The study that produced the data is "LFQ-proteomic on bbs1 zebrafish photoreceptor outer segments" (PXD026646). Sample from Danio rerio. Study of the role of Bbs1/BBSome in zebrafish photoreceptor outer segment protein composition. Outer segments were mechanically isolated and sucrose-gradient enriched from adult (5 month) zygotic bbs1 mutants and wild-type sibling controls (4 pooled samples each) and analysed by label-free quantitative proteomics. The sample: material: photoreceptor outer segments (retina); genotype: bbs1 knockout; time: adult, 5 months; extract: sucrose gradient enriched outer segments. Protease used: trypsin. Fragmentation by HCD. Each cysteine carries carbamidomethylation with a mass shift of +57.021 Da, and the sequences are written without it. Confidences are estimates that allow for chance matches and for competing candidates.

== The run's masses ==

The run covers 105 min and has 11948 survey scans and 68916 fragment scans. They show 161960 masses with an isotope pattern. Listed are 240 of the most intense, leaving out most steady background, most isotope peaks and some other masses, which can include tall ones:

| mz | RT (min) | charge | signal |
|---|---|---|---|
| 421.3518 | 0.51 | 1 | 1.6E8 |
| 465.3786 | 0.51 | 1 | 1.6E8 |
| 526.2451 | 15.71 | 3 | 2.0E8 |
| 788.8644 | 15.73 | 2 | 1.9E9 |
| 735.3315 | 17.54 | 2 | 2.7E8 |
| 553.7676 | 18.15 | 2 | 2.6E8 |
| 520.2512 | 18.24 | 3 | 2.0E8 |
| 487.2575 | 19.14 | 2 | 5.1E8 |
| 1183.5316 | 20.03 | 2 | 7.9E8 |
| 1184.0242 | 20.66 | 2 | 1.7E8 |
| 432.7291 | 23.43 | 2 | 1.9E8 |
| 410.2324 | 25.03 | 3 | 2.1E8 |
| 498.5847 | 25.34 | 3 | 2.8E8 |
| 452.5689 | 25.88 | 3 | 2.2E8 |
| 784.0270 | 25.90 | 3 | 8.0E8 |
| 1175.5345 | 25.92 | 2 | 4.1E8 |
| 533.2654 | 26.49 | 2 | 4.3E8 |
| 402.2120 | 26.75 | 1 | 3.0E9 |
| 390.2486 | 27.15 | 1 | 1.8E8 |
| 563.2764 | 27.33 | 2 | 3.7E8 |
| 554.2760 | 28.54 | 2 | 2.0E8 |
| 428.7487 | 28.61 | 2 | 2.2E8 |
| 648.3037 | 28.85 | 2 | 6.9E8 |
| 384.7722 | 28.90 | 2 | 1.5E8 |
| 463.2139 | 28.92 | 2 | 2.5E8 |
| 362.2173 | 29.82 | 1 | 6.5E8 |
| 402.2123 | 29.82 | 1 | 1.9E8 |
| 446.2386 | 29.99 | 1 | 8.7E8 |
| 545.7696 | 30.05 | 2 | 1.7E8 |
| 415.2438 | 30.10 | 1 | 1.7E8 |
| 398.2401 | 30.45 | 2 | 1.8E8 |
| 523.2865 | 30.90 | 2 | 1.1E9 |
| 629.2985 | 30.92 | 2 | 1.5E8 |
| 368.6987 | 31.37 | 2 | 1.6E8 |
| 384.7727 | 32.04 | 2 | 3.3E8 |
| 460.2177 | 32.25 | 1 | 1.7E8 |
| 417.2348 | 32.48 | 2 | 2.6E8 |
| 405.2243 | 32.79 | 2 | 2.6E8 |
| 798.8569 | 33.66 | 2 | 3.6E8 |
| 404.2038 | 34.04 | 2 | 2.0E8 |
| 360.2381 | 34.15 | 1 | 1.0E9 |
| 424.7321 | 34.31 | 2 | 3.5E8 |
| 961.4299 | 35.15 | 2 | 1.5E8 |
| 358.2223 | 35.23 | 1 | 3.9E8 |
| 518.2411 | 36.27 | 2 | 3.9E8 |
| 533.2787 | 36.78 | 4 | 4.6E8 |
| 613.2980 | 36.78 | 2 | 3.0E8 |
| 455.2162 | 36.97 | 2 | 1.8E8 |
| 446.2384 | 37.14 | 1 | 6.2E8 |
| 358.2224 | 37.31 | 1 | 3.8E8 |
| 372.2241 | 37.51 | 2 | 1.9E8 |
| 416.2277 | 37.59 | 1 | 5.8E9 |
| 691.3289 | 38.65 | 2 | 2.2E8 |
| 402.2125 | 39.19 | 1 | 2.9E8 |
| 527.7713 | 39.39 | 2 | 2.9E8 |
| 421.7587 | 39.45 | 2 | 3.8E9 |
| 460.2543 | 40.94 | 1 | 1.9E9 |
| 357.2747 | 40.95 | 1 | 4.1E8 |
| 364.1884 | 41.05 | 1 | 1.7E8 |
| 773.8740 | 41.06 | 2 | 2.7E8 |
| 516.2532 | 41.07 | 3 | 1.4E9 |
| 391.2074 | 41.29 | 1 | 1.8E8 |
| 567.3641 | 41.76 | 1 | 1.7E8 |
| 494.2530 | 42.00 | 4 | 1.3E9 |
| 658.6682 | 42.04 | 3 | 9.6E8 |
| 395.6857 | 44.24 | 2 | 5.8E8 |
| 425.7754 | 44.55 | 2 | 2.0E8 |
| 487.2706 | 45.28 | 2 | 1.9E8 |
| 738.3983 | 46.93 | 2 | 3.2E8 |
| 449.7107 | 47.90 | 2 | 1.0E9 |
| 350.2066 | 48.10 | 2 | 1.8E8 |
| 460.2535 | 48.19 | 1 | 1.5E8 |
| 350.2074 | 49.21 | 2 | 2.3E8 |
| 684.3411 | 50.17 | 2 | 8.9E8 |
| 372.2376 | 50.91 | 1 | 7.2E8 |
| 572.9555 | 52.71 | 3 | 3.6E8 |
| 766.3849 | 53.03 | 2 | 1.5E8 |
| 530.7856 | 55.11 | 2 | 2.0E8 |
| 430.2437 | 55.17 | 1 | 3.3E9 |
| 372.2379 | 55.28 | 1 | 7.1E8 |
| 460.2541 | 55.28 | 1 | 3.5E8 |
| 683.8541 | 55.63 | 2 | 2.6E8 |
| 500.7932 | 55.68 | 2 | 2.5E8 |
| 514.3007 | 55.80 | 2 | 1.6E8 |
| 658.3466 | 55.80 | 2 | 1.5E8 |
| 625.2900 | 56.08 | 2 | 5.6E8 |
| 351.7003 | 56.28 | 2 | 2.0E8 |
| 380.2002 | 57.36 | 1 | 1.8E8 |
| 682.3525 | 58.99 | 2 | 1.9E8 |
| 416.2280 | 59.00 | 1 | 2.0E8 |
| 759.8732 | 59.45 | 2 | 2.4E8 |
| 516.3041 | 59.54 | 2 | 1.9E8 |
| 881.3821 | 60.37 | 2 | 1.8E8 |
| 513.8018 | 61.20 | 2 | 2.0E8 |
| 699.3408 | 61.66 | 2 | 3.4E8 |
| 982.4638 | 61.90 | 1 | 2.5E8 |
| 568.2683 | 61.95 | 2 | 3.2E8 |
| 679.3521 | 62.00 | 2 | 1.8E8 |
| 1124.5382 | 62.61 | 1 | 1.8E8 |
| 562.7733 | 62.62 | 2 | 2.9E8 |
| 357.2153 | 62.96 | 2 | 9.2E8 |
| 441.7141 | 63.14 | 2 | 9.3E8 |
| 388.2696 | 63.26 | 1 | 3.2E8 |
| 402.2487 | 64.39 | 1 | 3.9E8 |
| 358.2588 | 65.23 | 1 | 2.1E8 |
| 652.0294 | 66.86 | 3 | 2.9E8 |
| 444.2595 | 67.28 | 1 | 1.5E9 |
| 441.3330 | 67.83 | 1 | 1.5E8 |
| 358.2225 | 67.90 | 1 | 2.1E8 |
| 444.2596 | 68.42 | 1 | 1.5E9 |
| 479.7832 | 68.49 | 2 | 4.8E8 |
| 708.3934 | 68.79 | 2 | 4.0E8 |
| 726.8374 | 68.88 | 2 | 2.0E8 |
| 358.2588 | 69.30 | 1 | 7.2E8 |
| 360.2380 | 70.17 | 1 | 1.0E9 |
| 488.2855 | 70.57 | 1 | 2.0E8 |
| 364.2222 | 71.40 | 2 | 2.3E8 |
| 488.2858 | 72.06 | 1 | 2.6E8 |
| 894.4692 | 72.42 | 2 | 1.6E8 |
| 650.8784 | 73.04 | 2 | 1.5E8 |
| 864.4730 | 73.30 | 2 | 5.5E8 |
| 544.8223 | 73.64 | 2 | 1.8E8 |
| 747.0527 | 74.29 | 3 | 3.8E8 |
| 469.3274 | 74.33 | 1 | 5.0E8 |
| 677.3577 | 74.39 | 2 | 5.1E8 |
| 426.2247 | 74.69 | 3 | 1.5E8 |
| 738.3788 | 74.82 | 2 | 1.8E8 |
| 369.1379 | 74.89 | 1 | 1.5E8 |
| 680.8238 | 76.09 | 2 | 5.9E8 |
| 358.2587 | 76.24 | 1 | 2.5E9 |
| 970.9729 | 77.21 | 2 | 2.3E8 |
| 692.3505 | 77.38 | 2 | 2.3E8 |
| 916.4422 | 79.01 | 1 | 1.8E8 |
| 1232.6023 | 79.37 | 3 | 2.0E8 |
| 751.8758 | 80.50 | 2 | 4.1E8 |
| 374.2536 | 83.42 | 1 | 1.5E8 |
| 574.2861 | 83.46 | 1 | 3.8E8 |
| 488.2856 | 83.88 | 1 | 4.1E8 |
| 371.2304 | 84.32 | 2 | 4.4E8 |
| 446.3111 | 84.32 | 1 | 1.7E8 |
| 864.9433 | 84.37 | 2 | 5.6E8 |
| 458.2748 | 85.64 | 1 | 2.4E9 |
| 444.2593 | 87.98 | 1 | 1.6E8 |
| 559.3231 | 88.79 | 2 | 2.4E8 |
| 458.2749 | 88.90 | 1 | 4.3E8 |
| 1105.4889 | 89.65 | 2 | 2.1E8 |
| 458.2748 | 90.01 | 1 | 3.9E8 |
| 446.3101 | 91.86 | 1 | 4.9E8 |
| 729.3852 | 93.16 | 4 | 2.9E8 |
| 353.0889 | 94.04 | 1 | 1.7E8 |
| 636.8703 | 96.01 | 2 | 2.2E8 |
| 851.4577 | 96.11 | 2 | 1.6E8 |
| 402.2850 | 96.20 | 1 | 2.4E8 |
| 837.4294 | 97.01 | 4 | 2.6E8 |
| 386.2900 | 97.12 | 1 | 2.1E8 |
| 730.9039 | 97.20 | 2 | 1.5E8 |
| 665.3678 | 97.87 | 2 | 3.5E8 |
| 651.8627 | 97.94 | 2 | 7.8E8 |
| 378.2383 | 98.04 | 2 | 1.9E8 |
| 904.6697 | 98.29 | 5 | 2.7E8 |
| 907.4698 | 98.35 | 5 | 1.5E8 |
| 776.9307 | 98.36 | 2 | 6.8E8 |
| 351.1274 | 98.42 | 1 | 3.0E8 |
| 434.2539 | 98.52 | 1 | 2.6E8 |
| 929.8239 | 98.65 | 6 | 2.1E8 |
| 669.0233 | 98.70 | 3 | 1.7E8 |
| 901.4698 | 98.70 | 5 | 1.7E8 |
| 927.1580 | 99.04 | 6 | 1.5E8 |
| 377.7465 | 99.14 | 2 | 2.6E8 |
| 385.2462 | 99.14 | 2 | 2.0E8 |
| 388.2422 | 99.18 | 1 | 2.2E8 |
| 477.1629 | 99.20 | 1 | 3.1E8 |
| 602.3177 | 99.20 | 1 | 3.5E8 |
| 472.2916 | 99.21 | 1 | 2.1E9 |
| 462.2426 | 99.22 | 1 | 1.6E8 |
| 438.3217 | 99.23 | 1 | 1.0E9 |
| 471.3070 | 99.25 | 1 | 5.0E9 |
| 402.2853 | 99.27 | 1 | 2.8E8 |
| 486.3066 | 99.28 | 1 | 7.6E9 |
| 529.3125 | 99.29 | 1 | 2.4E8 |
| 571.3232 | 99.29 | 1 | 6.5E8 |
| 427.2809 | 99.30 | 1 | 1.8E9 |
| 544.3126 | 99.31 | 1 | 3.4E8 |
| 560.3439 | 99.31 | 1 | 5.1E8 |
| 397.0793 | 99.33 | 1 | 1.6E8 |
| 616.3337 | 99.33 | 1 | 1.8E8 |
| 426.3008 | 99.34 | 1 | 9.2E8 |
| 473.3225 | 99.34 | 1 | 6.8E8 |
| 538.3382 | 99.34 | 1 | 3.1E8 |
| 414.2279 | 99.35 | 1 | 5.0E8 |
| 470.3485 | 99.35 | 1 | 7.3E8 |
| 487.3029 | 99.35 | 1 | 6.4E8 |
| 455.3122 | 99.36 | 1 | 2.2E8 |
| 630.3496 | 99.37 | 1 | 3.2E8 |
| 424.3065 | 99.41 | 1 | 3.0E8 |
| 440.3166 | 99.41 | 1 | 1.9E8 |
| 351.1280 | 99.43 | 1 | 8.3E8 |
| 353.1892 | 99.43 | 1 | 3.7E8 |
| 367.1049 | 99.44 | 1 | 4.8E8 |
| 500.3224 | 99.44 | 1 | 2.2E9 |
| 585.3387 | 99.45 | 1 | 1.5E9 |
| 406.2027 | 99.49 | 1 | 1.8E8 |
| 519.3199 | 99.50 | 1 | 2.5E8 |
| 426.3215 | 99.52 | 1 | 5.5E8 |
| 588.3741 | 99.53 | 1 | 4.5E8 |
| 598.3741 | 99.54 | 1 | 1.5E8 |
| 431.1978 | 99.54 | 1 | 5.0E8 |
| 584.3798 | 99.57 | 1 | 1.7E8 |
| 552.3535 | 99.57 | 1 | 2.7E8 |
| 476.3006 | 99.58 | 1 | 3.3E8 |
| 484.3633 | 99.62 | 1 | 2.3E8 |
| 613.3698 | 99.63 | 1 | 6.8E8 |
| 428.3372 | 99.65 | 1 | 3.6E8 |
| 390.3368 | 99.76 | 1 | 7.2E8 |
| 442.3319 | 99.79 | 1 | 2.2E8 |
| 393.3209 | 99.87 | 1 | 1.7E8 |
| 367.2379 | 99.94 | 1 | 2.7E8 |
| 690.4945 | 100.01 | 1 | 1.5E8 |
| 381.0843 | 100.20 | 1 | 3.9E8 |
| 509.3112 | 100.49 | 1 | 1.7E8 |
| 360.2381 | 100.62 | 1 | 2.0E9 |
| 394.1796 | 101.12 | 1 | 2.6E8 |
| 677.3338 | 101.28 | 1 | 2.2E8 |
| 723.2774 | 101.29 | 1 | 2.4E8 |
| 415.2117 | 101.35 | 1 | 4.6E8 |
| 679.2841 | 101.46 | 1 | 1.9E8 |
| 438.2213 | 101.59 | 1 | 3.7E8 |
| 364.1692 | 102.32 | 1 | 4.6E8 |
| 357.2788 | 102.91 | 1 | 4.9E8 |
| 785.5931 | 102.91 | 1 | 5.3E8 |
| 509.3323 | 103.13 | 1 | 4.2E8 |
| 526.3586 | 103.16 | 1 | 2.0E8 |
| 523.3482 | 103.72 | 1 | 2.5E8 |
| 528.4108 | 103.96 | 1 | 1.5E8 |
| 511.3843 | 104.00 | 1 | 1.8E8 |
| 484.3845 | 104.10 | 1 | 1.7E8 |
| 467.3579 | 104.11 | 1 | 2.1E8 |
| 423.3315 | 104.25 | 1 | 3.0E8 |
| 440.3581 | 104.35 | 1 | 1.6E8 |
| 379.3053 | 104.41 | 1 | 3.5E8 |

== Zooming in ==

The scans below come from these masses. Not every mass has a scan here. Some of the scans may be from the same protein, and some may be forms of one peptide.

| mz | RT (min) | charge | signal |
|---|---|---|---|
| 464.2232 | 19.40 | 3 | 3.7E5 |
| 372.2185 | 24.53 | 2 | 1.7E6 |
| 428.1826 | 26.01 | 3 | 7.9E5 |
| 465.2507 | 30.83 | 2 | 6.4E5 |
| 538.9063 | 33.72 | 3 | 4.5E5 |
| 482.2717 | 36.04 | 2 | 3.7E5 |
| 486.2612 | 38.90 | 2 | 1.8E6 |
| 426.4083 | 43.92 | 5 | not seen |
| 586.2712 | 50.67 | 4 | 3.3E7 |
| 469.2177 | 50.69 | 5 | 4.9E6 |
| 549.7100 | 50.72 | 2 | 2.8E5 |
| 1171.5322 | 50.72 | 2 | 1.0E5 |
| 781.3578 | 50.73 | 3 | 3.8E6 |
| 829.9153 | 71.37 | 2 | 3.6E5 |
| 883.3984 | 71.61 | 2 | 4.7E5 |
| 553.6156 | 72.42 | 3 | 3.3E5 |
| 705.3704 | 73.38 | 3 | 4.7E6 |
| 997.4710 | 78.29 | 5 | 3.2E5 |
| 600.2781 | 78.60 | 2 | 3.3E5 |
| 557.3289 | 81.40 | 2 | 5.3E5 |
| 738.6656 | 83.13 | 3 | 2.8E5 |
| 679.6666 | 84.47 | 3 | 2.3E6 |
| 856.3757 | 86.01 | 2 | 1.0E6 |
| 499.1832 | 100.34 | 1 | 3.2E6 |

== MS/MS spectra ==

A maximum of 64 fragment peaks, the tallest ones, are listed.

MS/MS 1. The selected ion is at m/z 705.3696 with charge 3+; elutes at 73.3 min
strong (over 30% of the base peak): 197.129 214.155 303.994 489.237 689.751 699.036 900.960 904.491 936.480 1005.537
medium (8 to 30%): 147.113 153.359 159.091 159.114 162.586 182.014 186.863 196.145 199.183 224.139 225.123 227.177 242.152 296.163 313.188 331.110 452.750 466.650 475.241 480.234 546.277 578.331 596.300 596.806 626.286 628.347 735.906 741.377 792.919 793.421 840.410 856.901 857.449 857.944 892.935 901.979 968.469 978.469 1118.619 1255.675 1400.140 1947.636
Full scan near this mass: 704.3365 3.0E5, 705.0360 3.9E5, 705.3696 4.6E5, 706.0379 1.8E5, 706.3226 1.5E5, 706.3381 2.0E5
Fragment assignments:
147.113	y1 +K
578.331	y5
904.491	y8 +PTQ
452.750	y8++
1005.537	y9 +T
1118.619	y10 +I
1255.675	y11 +H
628.347	y11++
792.919	y14++ +DIT
857.449	y15++ +E
900.960	y16++ +S
936.480	y17++ +A
242.152	b2 +QL
313.188	b3 +A
224.139	b2-H2O
225.123	b2-NH3
296.163	b3-NH3
626.286	b6-H2O
840.410	b8-H2O
489.237	b9-H2O++
546.277	b10-NH3++
596.300	b11-H2O++
214.155	a2
699.036	parent-H2O+++
596.806	b11-H2O++ isotope
793.421	y14++ isotope
857.944	y15++ isotope
Peptide candidates:
* QLASEDITHITPTQGFNIK picked at isotope +1 [near certain]
Source protein: ADP-ribosylation factor-like protein 3 (arl3, Q1MTE5)

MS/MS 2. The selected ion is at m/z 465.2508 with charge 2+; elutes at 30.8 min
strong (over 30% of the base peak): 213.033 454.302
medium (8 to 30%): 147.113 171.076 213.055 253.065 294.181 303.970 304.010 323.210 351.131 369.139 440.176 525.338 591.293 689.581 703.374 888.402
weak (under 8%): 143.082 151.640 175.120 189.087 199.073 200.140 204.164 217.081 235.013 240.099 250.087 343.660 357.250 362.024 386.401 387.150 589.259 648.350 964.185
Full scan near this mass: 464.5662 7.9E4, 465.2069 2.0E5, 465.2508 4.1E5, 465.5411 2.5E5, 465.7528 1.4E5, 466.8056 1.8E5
Fragment assignments:
357.250	y3 +PKI
454.302	y4 +P
525.338	y5 +A
217.081	b2 +ES
199.073	b2-H2O
387.150	b4-H2O
189.087	a2
323.210	int PPK
Peptide candidates:
* ESSTAPPKI [very likely]
Source protein: Adrenodoxin, mitochondrial (fdx1, E7F7J1)

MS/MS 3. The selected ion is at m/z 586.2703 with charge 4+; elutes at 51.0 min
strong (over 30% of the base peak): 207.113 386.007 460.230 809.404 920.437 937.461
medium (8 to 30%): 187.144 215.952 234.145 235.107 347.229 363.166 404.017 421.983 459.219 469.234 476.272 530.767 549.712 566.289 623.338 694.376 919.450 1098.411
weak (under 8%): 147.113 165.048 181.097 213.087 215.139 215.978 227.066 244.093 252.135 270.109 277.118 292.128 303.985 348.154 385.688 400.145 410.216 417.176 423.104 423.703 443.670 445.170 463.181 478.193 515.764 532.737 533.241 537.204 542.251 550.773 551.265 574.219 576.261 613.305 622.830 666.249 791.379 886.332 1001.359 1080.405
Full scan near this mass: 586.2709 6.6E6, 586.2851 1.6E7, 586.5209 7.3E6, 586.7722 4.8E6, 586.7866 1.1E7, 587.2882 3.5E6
Fragment assignments:
400.145	y3 +HDE
537.204	y4 +H
666.249	y5 +E
886.332	y7 +GY
443.670	y7++
1001.359	y8 +D
1098.411	y9 +P
549.712	y9++
532.737	y18++++
215.139	b2 +TL
613.305	b5 +FHN
530.767	b9++
566.289	b10++ +A
622.830	b11++ +L
1080.405	y9-H2O
187.144	a2
Peptide candidates:
* TLFHNPHVNALPDGYEHHDE [very likely]
Source protein: Cytochrome c oxidase subunit 6A1, mitochondrial isoform X1 (cox6a1, A0AC58G6A6)

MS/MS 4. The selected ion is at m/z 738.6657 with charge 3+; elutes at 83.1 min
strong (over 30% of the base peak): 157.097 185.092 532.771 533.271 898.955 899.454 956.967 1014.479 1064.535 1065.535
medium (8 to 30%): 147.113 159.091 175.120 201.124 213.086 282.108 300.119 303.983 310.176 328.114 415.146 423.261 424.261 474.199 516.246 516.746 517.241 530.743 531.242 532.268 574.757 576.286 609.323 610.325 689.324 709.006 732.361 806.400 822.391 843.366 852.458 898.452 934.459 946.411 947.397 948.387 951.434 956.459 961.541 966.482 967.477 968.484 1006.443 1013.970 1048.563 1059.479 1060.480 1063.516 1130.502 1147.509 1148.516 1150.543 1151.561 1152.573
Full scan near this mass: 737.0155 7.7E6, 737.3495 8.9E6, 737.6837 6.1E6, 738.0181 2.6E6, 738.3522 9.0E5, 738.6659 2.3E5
Fragment assignments:
175.120	y1 +R
822.391	y6
951.434	y7 +E
843.366	b7
1006.443	b8 +Y
531.242	y8-H2O++
946.411	b15-H2O++
Peptide candidates:
* HSNEDFLYQQELEEFER picked at isotope +1 [toss-up]
Source protein: NADPH--cytochrome P450 reductase (pora, Q499B1), if the peptide is right

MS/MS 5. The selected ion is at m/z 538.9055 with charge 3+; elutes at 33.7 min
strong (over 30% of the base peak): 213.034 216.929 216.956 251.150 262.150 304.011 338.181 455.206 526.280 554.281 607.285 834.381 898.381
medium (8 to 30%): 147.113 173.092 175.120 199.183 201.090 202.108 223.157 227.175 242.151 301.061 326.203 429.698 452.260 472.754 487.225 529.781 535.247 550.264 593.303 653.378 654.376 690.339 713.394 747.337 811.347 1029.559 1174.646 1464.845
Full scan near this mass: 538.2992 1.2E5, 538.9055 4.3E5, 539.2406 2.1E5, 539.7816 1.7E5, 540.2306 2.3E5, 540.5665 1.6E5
Fragment assignments:
175.120	y1 +R
338.181	y2 +Y
550.264	y4 +PD
607.285	y5 +G
811.347	y7 +GM[+15.9949]
898.381	y8 +S
251.150	b2 +HI
455.206	b4 +GM[+15.9949]
554.281	b5 +V
834.381	y8-CH4SO
223.157	a2
526.280	a5
Peptide candidates:
* HIGM[+15.9949]VYSGM[+15.9949]GPDYR [near certain]
Source protein: Proteasome subunit alpha type (psma2b, B3DG31)

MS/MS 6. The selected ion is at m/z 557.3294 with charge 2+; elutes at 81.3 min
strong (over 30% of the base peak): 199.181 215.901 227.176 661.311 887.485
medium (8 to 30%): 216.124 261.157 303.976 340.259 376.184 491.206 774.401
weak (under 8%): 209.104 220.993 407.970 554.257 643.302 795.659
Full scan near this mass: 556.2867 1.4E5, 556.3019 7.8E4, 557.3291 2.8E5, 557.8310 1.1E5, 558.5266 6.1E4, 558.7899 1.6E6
Fragment assignments:
261.157	y3 +GGK
376.184	y4 +N[+0.9840]
491.206	y5 +D
661.311	y7 +GL
774.401	y8 +L
887.485	y9 +L
227.176	b2 +IL
340.259	b3 +L
643.302	y7-H2O
199.181	a2
Peptide candidates:
* ILLLGLDN[+0.9840]GGK [near certain]
Source protein: ADP-ribosylation factor-like protein 3 (arl3, Q1MTE5)

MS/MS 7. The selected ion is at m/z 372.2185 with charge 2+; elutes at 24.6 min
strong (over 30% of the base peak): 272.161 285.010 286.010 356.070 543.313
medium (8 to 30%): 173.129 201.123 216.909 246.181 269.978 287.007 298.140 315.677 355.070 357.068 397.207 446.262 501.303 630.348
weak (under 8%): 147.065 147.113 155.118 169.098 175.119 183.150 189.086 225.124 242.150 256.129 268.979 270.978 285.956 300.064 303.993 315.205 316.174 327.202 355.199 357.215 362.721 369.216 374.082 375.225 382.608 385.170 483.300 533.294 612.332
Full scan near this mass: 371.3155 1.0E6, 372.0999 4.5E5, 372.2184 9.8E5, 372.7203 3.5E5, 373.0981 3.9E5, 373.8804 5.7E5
Fragment assignments:
147.113	y1 +K
246.181	y2 +V
375.225	y3 +E
446.262	y4 +A
543.313	y5 +P
272.161	y5++
630.348	y6 +S
315.677	y6++
201.123	b2 +LS
369.216	b4 +PA
357.215	y3-H2O
612.332	y6-H2O
173.129	a2
256.129	int SPA
298.140	int PAE
385.170	int SPAE
397.207	int PAEV
Peptide candidates:
* LSPAEVK [near certain]
Source protein: Proteasome subunit alpha type (psma2b, B3DG31)

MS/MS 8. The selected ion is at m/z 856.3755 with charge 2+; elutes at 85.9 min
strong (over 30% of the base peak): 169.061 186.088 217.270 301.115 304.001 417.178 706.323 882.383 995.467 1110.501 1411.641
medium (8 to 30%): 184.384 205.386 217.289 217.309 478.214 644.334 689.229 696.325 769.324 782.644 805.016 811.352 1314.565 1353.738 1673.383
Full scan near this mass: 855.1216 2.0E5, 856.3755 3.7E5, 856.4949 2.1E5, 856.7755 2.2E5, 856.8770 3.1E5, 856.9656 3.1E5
Fragment assignments:
478.214	y4
696.325	y6 +AF
811.352	y7 +D
882.383	y8 +A
995.467	y9 +L
1110.501	y10 +D
1411.641	y13 +PGF
706.323	y13++
186.088	b2 +NA
301.115	b3 +D
169.061	b2-NH3
417.178	int DPGF
Peptide candidates:
* NADPGFDLADAFESDK [near certain]
Source protein: CD99 molecule isoform X4 (cd99, A0AB32TKE9)

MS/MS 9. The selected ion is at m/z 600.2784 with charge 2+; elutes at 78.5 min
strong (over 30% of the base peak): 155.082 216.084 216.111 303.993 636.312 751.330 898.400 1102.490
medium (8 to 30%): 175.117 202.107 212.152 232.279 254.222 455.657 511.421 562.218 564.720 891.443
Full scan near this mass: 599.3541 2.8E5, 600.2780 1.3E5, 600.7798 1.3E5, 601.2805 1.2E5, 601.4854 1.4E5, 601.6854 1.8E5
Fragment assignments:
175.117	y1 +R
636.312	y5
751.330	y6 +D
898.400	y7 +F
1102.490	y9 +GF
155.082	b2 +PG
Peptide candidates:
* PGFFDFEGQR [near certain]
Source protein: Acyl-CoA-binding domain-containing protein 6 (acbd6, Q4V8X4)

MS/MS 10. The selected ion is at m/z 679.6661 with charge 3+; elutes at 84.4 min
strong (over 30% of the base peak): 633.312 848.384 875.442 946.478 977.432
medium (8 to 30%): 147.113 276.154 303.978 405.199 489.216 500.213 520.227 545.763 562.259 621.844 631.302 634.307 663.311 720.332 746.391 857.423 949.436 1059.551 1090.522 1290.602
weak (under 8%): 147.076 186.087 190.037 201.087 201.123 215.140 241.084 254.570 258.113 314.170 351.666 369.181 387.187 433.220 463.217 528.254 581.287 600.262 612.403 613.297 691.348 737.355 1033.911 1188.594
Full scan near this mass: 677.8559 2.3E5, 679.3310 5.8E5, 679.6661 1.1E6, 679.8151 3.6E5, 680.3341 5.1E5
Fragment assignments:
147.113	y1 +K
276.154	y2 +E
405.199	y3 +E
520.227	y4 +D
633.312	y5 +L
746.391	y6 +L
875.442	y7 +E
946.478	y8 +A
1059.551	y9 +L
1188.594	y10 +E
433.220	b3 +RFE
562.259	b4 +E
663.311	b5 +T
720.332	b6 +G
848.384	b7 +Q
977.432	b8 +E
489.216	b8++
1090.522	b9 +L
545.763	b9++
581.287	b10++ +A
1290.602	b11 +E
387.187	y3-H2O
857.423	y7-H2O
351.666	b6-H2O++
949.436	a8
186.087	int GQ
201.087	int AE
314.170	int ELA
Peptide candidates:
* RFEETGQELAELLDEEK picked at isotope +1 [near certain]
Source protein: ADP-ribosylation factor-like protein 3 (arl3, Q1MTE5)

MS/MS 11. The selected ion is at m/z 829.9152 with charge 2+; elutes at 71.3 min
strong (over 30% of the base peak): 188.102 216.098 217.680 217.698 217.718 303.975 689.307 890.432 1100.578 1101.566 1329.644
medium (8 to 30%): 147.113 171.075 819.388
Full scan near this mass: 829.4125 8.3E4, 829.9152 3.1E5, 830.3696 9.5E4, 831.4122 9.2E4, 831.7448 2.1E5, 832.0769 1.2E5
Fragment assignments:
147.113	y1 +K
819.388	y7
890.432	y8 +A
1100.578	y10 +PL
1329.644	y12 +ND
216.098	b2 +NT
188.102	a2
Peptide candidates:
* NTINDPLAQADWATK picked at isotope +1 [very likely]
Source protein: a variant or close relative of Myosin-9 isoform X1 (myh9b, A0AC58J082)

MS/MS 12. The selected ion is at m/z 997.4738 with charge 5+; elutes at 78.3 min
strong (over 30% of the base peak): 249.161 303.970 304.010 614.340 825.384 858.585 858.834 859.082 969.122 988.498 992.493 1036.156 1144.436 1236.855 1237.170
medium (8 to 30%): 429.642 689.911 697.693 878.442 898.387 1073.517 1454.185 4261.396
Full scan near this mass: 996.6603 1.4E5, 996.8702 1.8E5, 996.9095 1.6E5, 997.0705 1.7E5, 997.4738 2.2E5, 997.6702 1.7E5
Fragment assignments: no ion series assigned
Peptide candidates: unknown

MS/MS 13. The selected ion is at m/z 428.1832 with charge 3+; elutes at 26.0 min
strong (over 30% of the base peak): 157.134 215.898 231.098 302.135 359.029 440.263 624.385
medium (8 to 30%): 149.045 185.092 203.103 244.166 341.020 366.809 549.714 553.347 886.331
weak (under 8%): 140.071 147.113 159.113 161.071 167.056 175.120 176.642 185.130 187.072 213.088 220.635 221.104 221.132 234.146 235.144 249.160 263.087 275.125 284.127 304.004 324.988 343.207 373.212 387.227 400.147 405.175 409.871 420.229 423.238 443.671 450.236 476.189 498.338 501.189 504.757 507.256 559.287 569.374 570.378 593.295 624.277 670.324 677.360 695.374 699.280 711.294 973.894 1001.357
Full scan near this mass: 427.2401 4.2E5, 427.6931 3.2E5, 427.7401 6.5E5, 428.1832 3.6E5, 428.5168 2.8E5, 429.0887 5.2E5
Relative to scan 3, the neutral mass is about 1059.52 Da lighter. The peaks in common include that scan's y3, y7, y7++, y8 and y9++.
Fragment assignments:
263.087	y2 +DE
400.147	y3 +H
886.331	y7
443.671	y7++
1001.357	y8 +D
501.189	y8++
549.714	y9++ +P
366.809	y9+++
185.130	b2 +AL
157.134	a2
Peptide candidates:
* ALPDGYEHHDE [likely]
Source protein: Cytochrome c oxidase subunit 6A1, mitochondrial isoform X1 (cox6a1, A0AC58G6A6), if the peptide is right

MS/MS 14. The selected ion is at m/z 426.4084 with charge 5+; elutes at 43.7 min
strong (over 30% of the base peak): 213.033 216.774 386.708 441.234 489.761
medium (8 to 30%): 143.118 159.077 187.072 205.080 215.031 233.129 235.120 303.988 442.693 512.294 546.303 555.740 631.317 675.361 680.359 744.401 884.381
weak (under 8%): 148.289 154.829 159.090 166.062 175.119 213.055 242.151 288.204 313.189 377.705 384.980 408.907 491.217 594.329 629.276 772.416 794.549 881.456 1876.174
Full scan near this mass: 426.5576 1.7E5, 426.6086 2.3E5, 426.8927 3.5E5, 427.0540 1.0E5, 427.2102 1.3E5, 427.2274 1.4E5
Fragment assignments:
175.119	y1 +R
288.204	y2 +L
512.294	y4 +SH
675.361	y5 +Y
772.416	y6 +P
386.708	y6++
884.381	b7
442.693	b7++
491.217	b8++ +P
555.740	b9++ +E
629.276	b10++ +F
377.705	y6-H2O++
Peptide candidates:
* SQHHHEQPEFVPYSHLR [near certain]
Source protein: Cytochrome c oxidase subunit 6A1, mitochondrial isoform X1 (cox6a1, A0AC58G6A6)

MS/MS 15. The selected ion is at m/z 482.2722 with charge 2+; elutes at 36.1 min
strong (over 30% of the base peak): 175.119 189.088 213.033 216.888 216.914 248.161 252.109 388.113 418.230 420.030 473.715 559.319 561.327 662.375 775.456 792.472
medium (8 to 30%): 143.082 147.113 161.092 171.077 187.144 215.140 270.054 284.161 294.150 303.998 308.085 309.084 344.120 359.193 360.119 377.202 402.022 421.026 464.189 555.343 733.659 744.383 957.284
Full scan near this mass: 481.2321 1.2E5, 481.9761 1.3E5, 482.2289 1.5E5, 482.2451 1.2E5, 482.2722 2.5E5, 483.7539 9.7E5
Fragment assignments:
147.113	y1 +K
248.161	y2 +T
377.202	y3 +E
561.327	y5 +AL
662.375	y6 +T
775.456	y7 +I
189.088	b2 +ST
359.193	y3-H2O
171.077	b2-H2O
284.161	b3-H2O
161.092	a2
Peptide candidates:
* STITALETK [near certain]
Source protein: a variant or close relative of Myosin-9 isoform X1 (myh9b, A0AC58J082)

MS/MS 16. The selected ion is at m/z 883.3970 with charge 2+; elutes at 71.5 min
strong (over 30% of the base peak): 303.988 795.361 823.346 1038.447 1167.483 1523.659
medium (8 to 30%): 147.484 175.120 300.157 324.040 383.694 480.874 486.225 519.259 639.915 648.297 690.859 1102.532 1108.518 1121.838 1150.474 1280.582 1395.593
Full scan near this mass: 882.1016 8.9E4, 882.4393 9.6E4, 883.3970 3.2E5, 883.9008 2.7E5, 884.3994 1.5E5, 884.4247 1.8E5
Fragment assignments:
175.120	y1 +R
519.259	y5
648.297	y6 +E
795.361	y7 +F
1038.447	y9 +NE
1167.483	y10 +E
1280.582	y11 +L
1395.593	y12 +D
1523.659	y14 +GA
300.157	b3 +LEG
486.225	b5 +AD
1150.474	y10-NH3
Peptide candidates:
* LEGADLENEFESAADR [near certain]
Source protein: Acyl-CoA-binding domain-containing protein 6 (acbd6, Q4V8X4)

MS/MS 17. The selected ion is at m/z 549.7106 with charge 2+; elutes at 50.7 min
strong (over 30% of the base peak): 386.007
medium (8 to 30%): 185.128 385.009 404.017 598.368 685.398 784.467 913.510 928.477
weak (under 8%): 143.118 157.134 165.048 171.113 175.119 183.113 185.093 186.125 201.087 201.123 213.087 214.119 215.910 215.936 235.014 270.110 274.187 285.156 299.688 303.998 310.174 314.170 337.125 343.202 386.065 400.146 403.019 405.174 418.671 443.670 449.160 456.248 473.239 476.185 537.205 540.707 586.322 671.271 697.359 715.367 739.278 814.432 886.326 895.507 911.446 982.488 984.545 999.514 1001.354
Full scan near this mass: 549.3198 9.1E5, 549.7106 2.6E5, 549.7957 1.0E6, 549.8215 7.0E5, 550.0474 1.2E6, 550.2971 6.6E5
Against scan 3, this peptide measures about 1243.65 Da lighter. Shared peaks include that scan's y3, y4, y7, y7++ and y8.
Fragment assignments:
400.146	y3 +HDE
537.205	y4 +H
886.326	y7 +GYE
443.670	y7++
1001.354	y8 +D
213.087	b2 +PD
270.110	b3 +G
418.671	b7++
476.185	b8++ +D
185.093	a2
540.707	parent-H2O++
Peptide candidates:
* PDGYEHHDE [very likely]
Source protein: Cytochrome c oxidase subunit 6A1, mitochondrial isoform X1 (cox6a1, A0AC58G6A6)

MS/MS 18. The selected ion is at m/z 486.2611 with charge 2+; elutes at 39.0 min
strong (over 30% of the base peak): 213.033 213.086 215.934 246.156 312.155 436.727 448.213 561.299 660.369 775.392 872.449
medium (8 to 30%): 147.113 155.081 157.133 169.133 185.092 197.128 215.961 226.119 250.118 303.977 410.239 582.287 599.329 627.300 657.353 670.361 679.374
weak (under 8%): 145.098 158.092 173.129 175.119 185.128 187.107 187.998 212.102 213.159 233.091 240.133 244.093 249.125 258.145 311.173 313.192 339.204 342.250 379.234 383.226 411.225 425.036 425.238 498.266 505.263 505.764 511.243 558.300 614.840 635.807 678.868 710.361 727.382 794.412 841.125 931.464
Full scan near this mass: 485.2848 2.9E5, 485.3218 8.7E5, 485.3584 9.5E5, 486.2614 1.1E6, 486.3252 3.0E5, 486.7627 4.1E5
Fragment assignments:
175.119	y1 +R
246.156	y2 +A
448.213	y4 +SD
561.299	y5 +I
660.369	y6 +V
775.392	y7 +D
872.449	y8 +P
436.727	y8++
197.128	b2 +VP
312.155	b3 +D
411.225	b4 +V
158.092	y1-NH3
169.133	a2
383.226	a4
185.092	int PD-CO
213.086	int PD
213.159	int VI
425.238	int PDVI
627.300	int PDVISD
Peptide candidates:
* VPDVISDAR [near certain]
Source protein: Adrenodoxin, mitochondrial (fdx1, E7F7J1)

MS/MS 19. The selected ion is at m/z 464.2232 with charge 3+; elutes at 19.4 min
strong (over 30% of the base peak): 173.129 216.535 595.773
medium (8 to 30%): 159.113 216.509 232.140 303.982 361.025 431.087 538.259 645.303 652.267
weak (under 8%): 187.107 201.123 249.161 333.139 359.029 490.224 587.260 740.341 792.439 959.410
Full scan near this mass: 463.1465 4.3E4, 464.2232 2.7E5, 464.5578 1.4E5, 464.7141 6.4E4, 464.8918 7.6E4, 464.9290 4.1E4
Fragment assignments:
232.140	y2 +GR
490.224	y4 +EE
538.259	y9++
595.773	y10++ +D
645.303	y11++ +V
201.123	b2 +TV
959.410	y8-NH3
587.260	y10-NH3++
173.129	a2
Peptide candidates:
* TVDVNTRDEEGR [very likely]
Source protein: Acyl-CoA-binding domain-containing protein 6 (acbd6, Q4V8X4)

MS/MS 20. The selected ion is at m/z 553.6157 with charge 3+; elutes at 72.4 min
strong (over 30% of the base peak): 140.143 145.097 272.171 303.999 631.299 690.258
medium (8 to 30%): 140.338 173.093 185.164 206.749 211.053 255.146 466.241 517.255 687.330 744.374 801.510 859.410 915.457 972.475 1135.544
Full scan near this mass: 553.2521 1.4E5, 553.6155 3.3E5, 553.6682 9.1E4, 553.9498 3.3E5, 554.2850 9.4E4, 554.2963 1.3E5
Fragment assignments:
272.171	y2 +PR
517.255	y4 +NM
631.299	y5 +N
744.374	y6 +I
859.410	y7 +D
972.475	y8 +L
1135.544	y9 +Y
687.330	y11++ +TH
173.093	b2 +TA
915.457	b8
255.146	y2-NH3
145.097	a2
Peptide candidates:
* TALTHYLDINNMPR [near certain]
Source protein: NADPH--cytochrome P450 reductase (pora, Q499B1)

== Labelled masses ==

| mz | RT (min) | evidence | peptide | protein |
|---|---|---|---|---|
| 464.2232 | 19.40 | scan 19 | TVDVNTRDEEGR | acbd6 |
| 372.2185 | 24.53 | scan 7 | LSPAEVK | psma2b |
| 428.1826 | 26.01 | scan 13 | ALPDGYEHHDE (uncertain) | cox6a1, if the peptide is right |
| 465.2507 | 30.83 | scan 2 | ESSTAPPKI | fdx1 |
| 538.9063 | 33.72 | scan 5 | HIGM[+15.9949]VYSGM[+15.9949]GPDYR | psma2b |
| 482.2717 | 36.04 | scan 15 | STITALETK | a variant or close relative of myh9b |
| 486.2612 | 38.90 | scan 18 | VPDVISDAR | fdx1 |
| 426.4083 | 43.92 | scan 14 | SQHHHEQPEFVPYSHLR | cox6a1 |
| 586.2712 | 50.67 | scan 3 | TLFHNPHVNALPDGYEHHDE | cox6a1 |
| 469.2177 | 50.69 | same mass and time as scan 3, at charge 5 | TLFHNPHVNALPDGYEHHDE | cox6a1 |
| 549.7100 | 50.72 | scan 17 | PDGYEHHDE | cox6a1 |
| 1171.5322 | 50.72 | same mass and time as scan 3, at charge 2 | TLFHNPHVNALPDGYEHHDE | cox6a1 |
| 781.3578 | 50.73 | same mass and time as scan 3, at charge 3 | TLFHNPHVNALPDGYEHHDE | cox6a1 |
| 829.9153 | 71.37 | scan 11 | NTINDPLAQADWATK picked at isotope +1 | a variant or close relative of myh9b |
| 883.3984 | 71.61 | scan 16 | LEGADLENEFESAADR | acbd6 |
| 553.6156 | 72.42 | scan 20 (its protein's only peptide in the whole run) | TALTHYLDINNMPR | pora (rests on one peptide) |
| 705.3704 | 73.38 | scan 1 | QLASEDITHITPTQGFNIK picked at isotope +1 | arl3 |
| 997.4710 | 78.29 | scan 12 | unassigned | - |
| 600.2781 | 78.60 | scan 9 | PGFFDFEGQR | acbd6 |
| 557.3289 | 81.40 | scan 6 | ILLLGLDN[+0.9840]GGK | arl3 |
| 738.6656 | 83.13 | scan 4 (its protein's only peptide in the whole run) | HSNEDFLYQQELEEFER picked at isotope +1 (only a guess) | pora, if the peptide is right (rests on one peptide) |
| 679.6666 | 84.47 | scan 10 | RFEETGQELAELLDEEK picked at isotope +1 | arl3 |
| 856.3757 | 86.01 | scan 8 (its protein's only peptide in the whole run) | NADPGFDLADAFESDK | cd99 (rests on one peptide) |
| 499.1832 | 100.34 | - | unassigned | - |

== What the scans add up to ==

- Scans 1, 6 and 10: 3 peptides of ADP-ribosylation factor-like protein 3 (arl3, Q1MTE5). These scans cover residues 20-30, 36-54 and 99-115 of its 182 residues.
- Scans 2 and 18: 2 peptides of Adrenodoxin, mitochondrial (fdx1, E7F7J1). These scans cover residues 153-161 and 167-175 of its 175 residues.
- Scans 3, 14 and 17: 3 peptides of Cytochrome c oxidase subunit 6A1, mitochondrial isoform X1 (cox6a1, A0AC58G6A6). These scans cover residues 111-127 and 141-160 of its 160 residues. Scan 13 may belong here too.
- Scans 5 and 7: 2 peptides of Proteasome subunit alpha type (psma2b, B3DG31). These scans cover residues 71-84 and 221-227 of its 234 residues.
- Scans 9, 16 and 19: 3 peptides of Acyl-CoA-binding domain-containing protein 6 (acbd6, Q4V8X4). These scans cover residues 55-70, 103-112 and 200-211 of its 300 residues.
- Scans 11 and 15: 2 peptides of Myosin-9 isoform X1 (myh9b, A0AC58J082) or of its close relatives.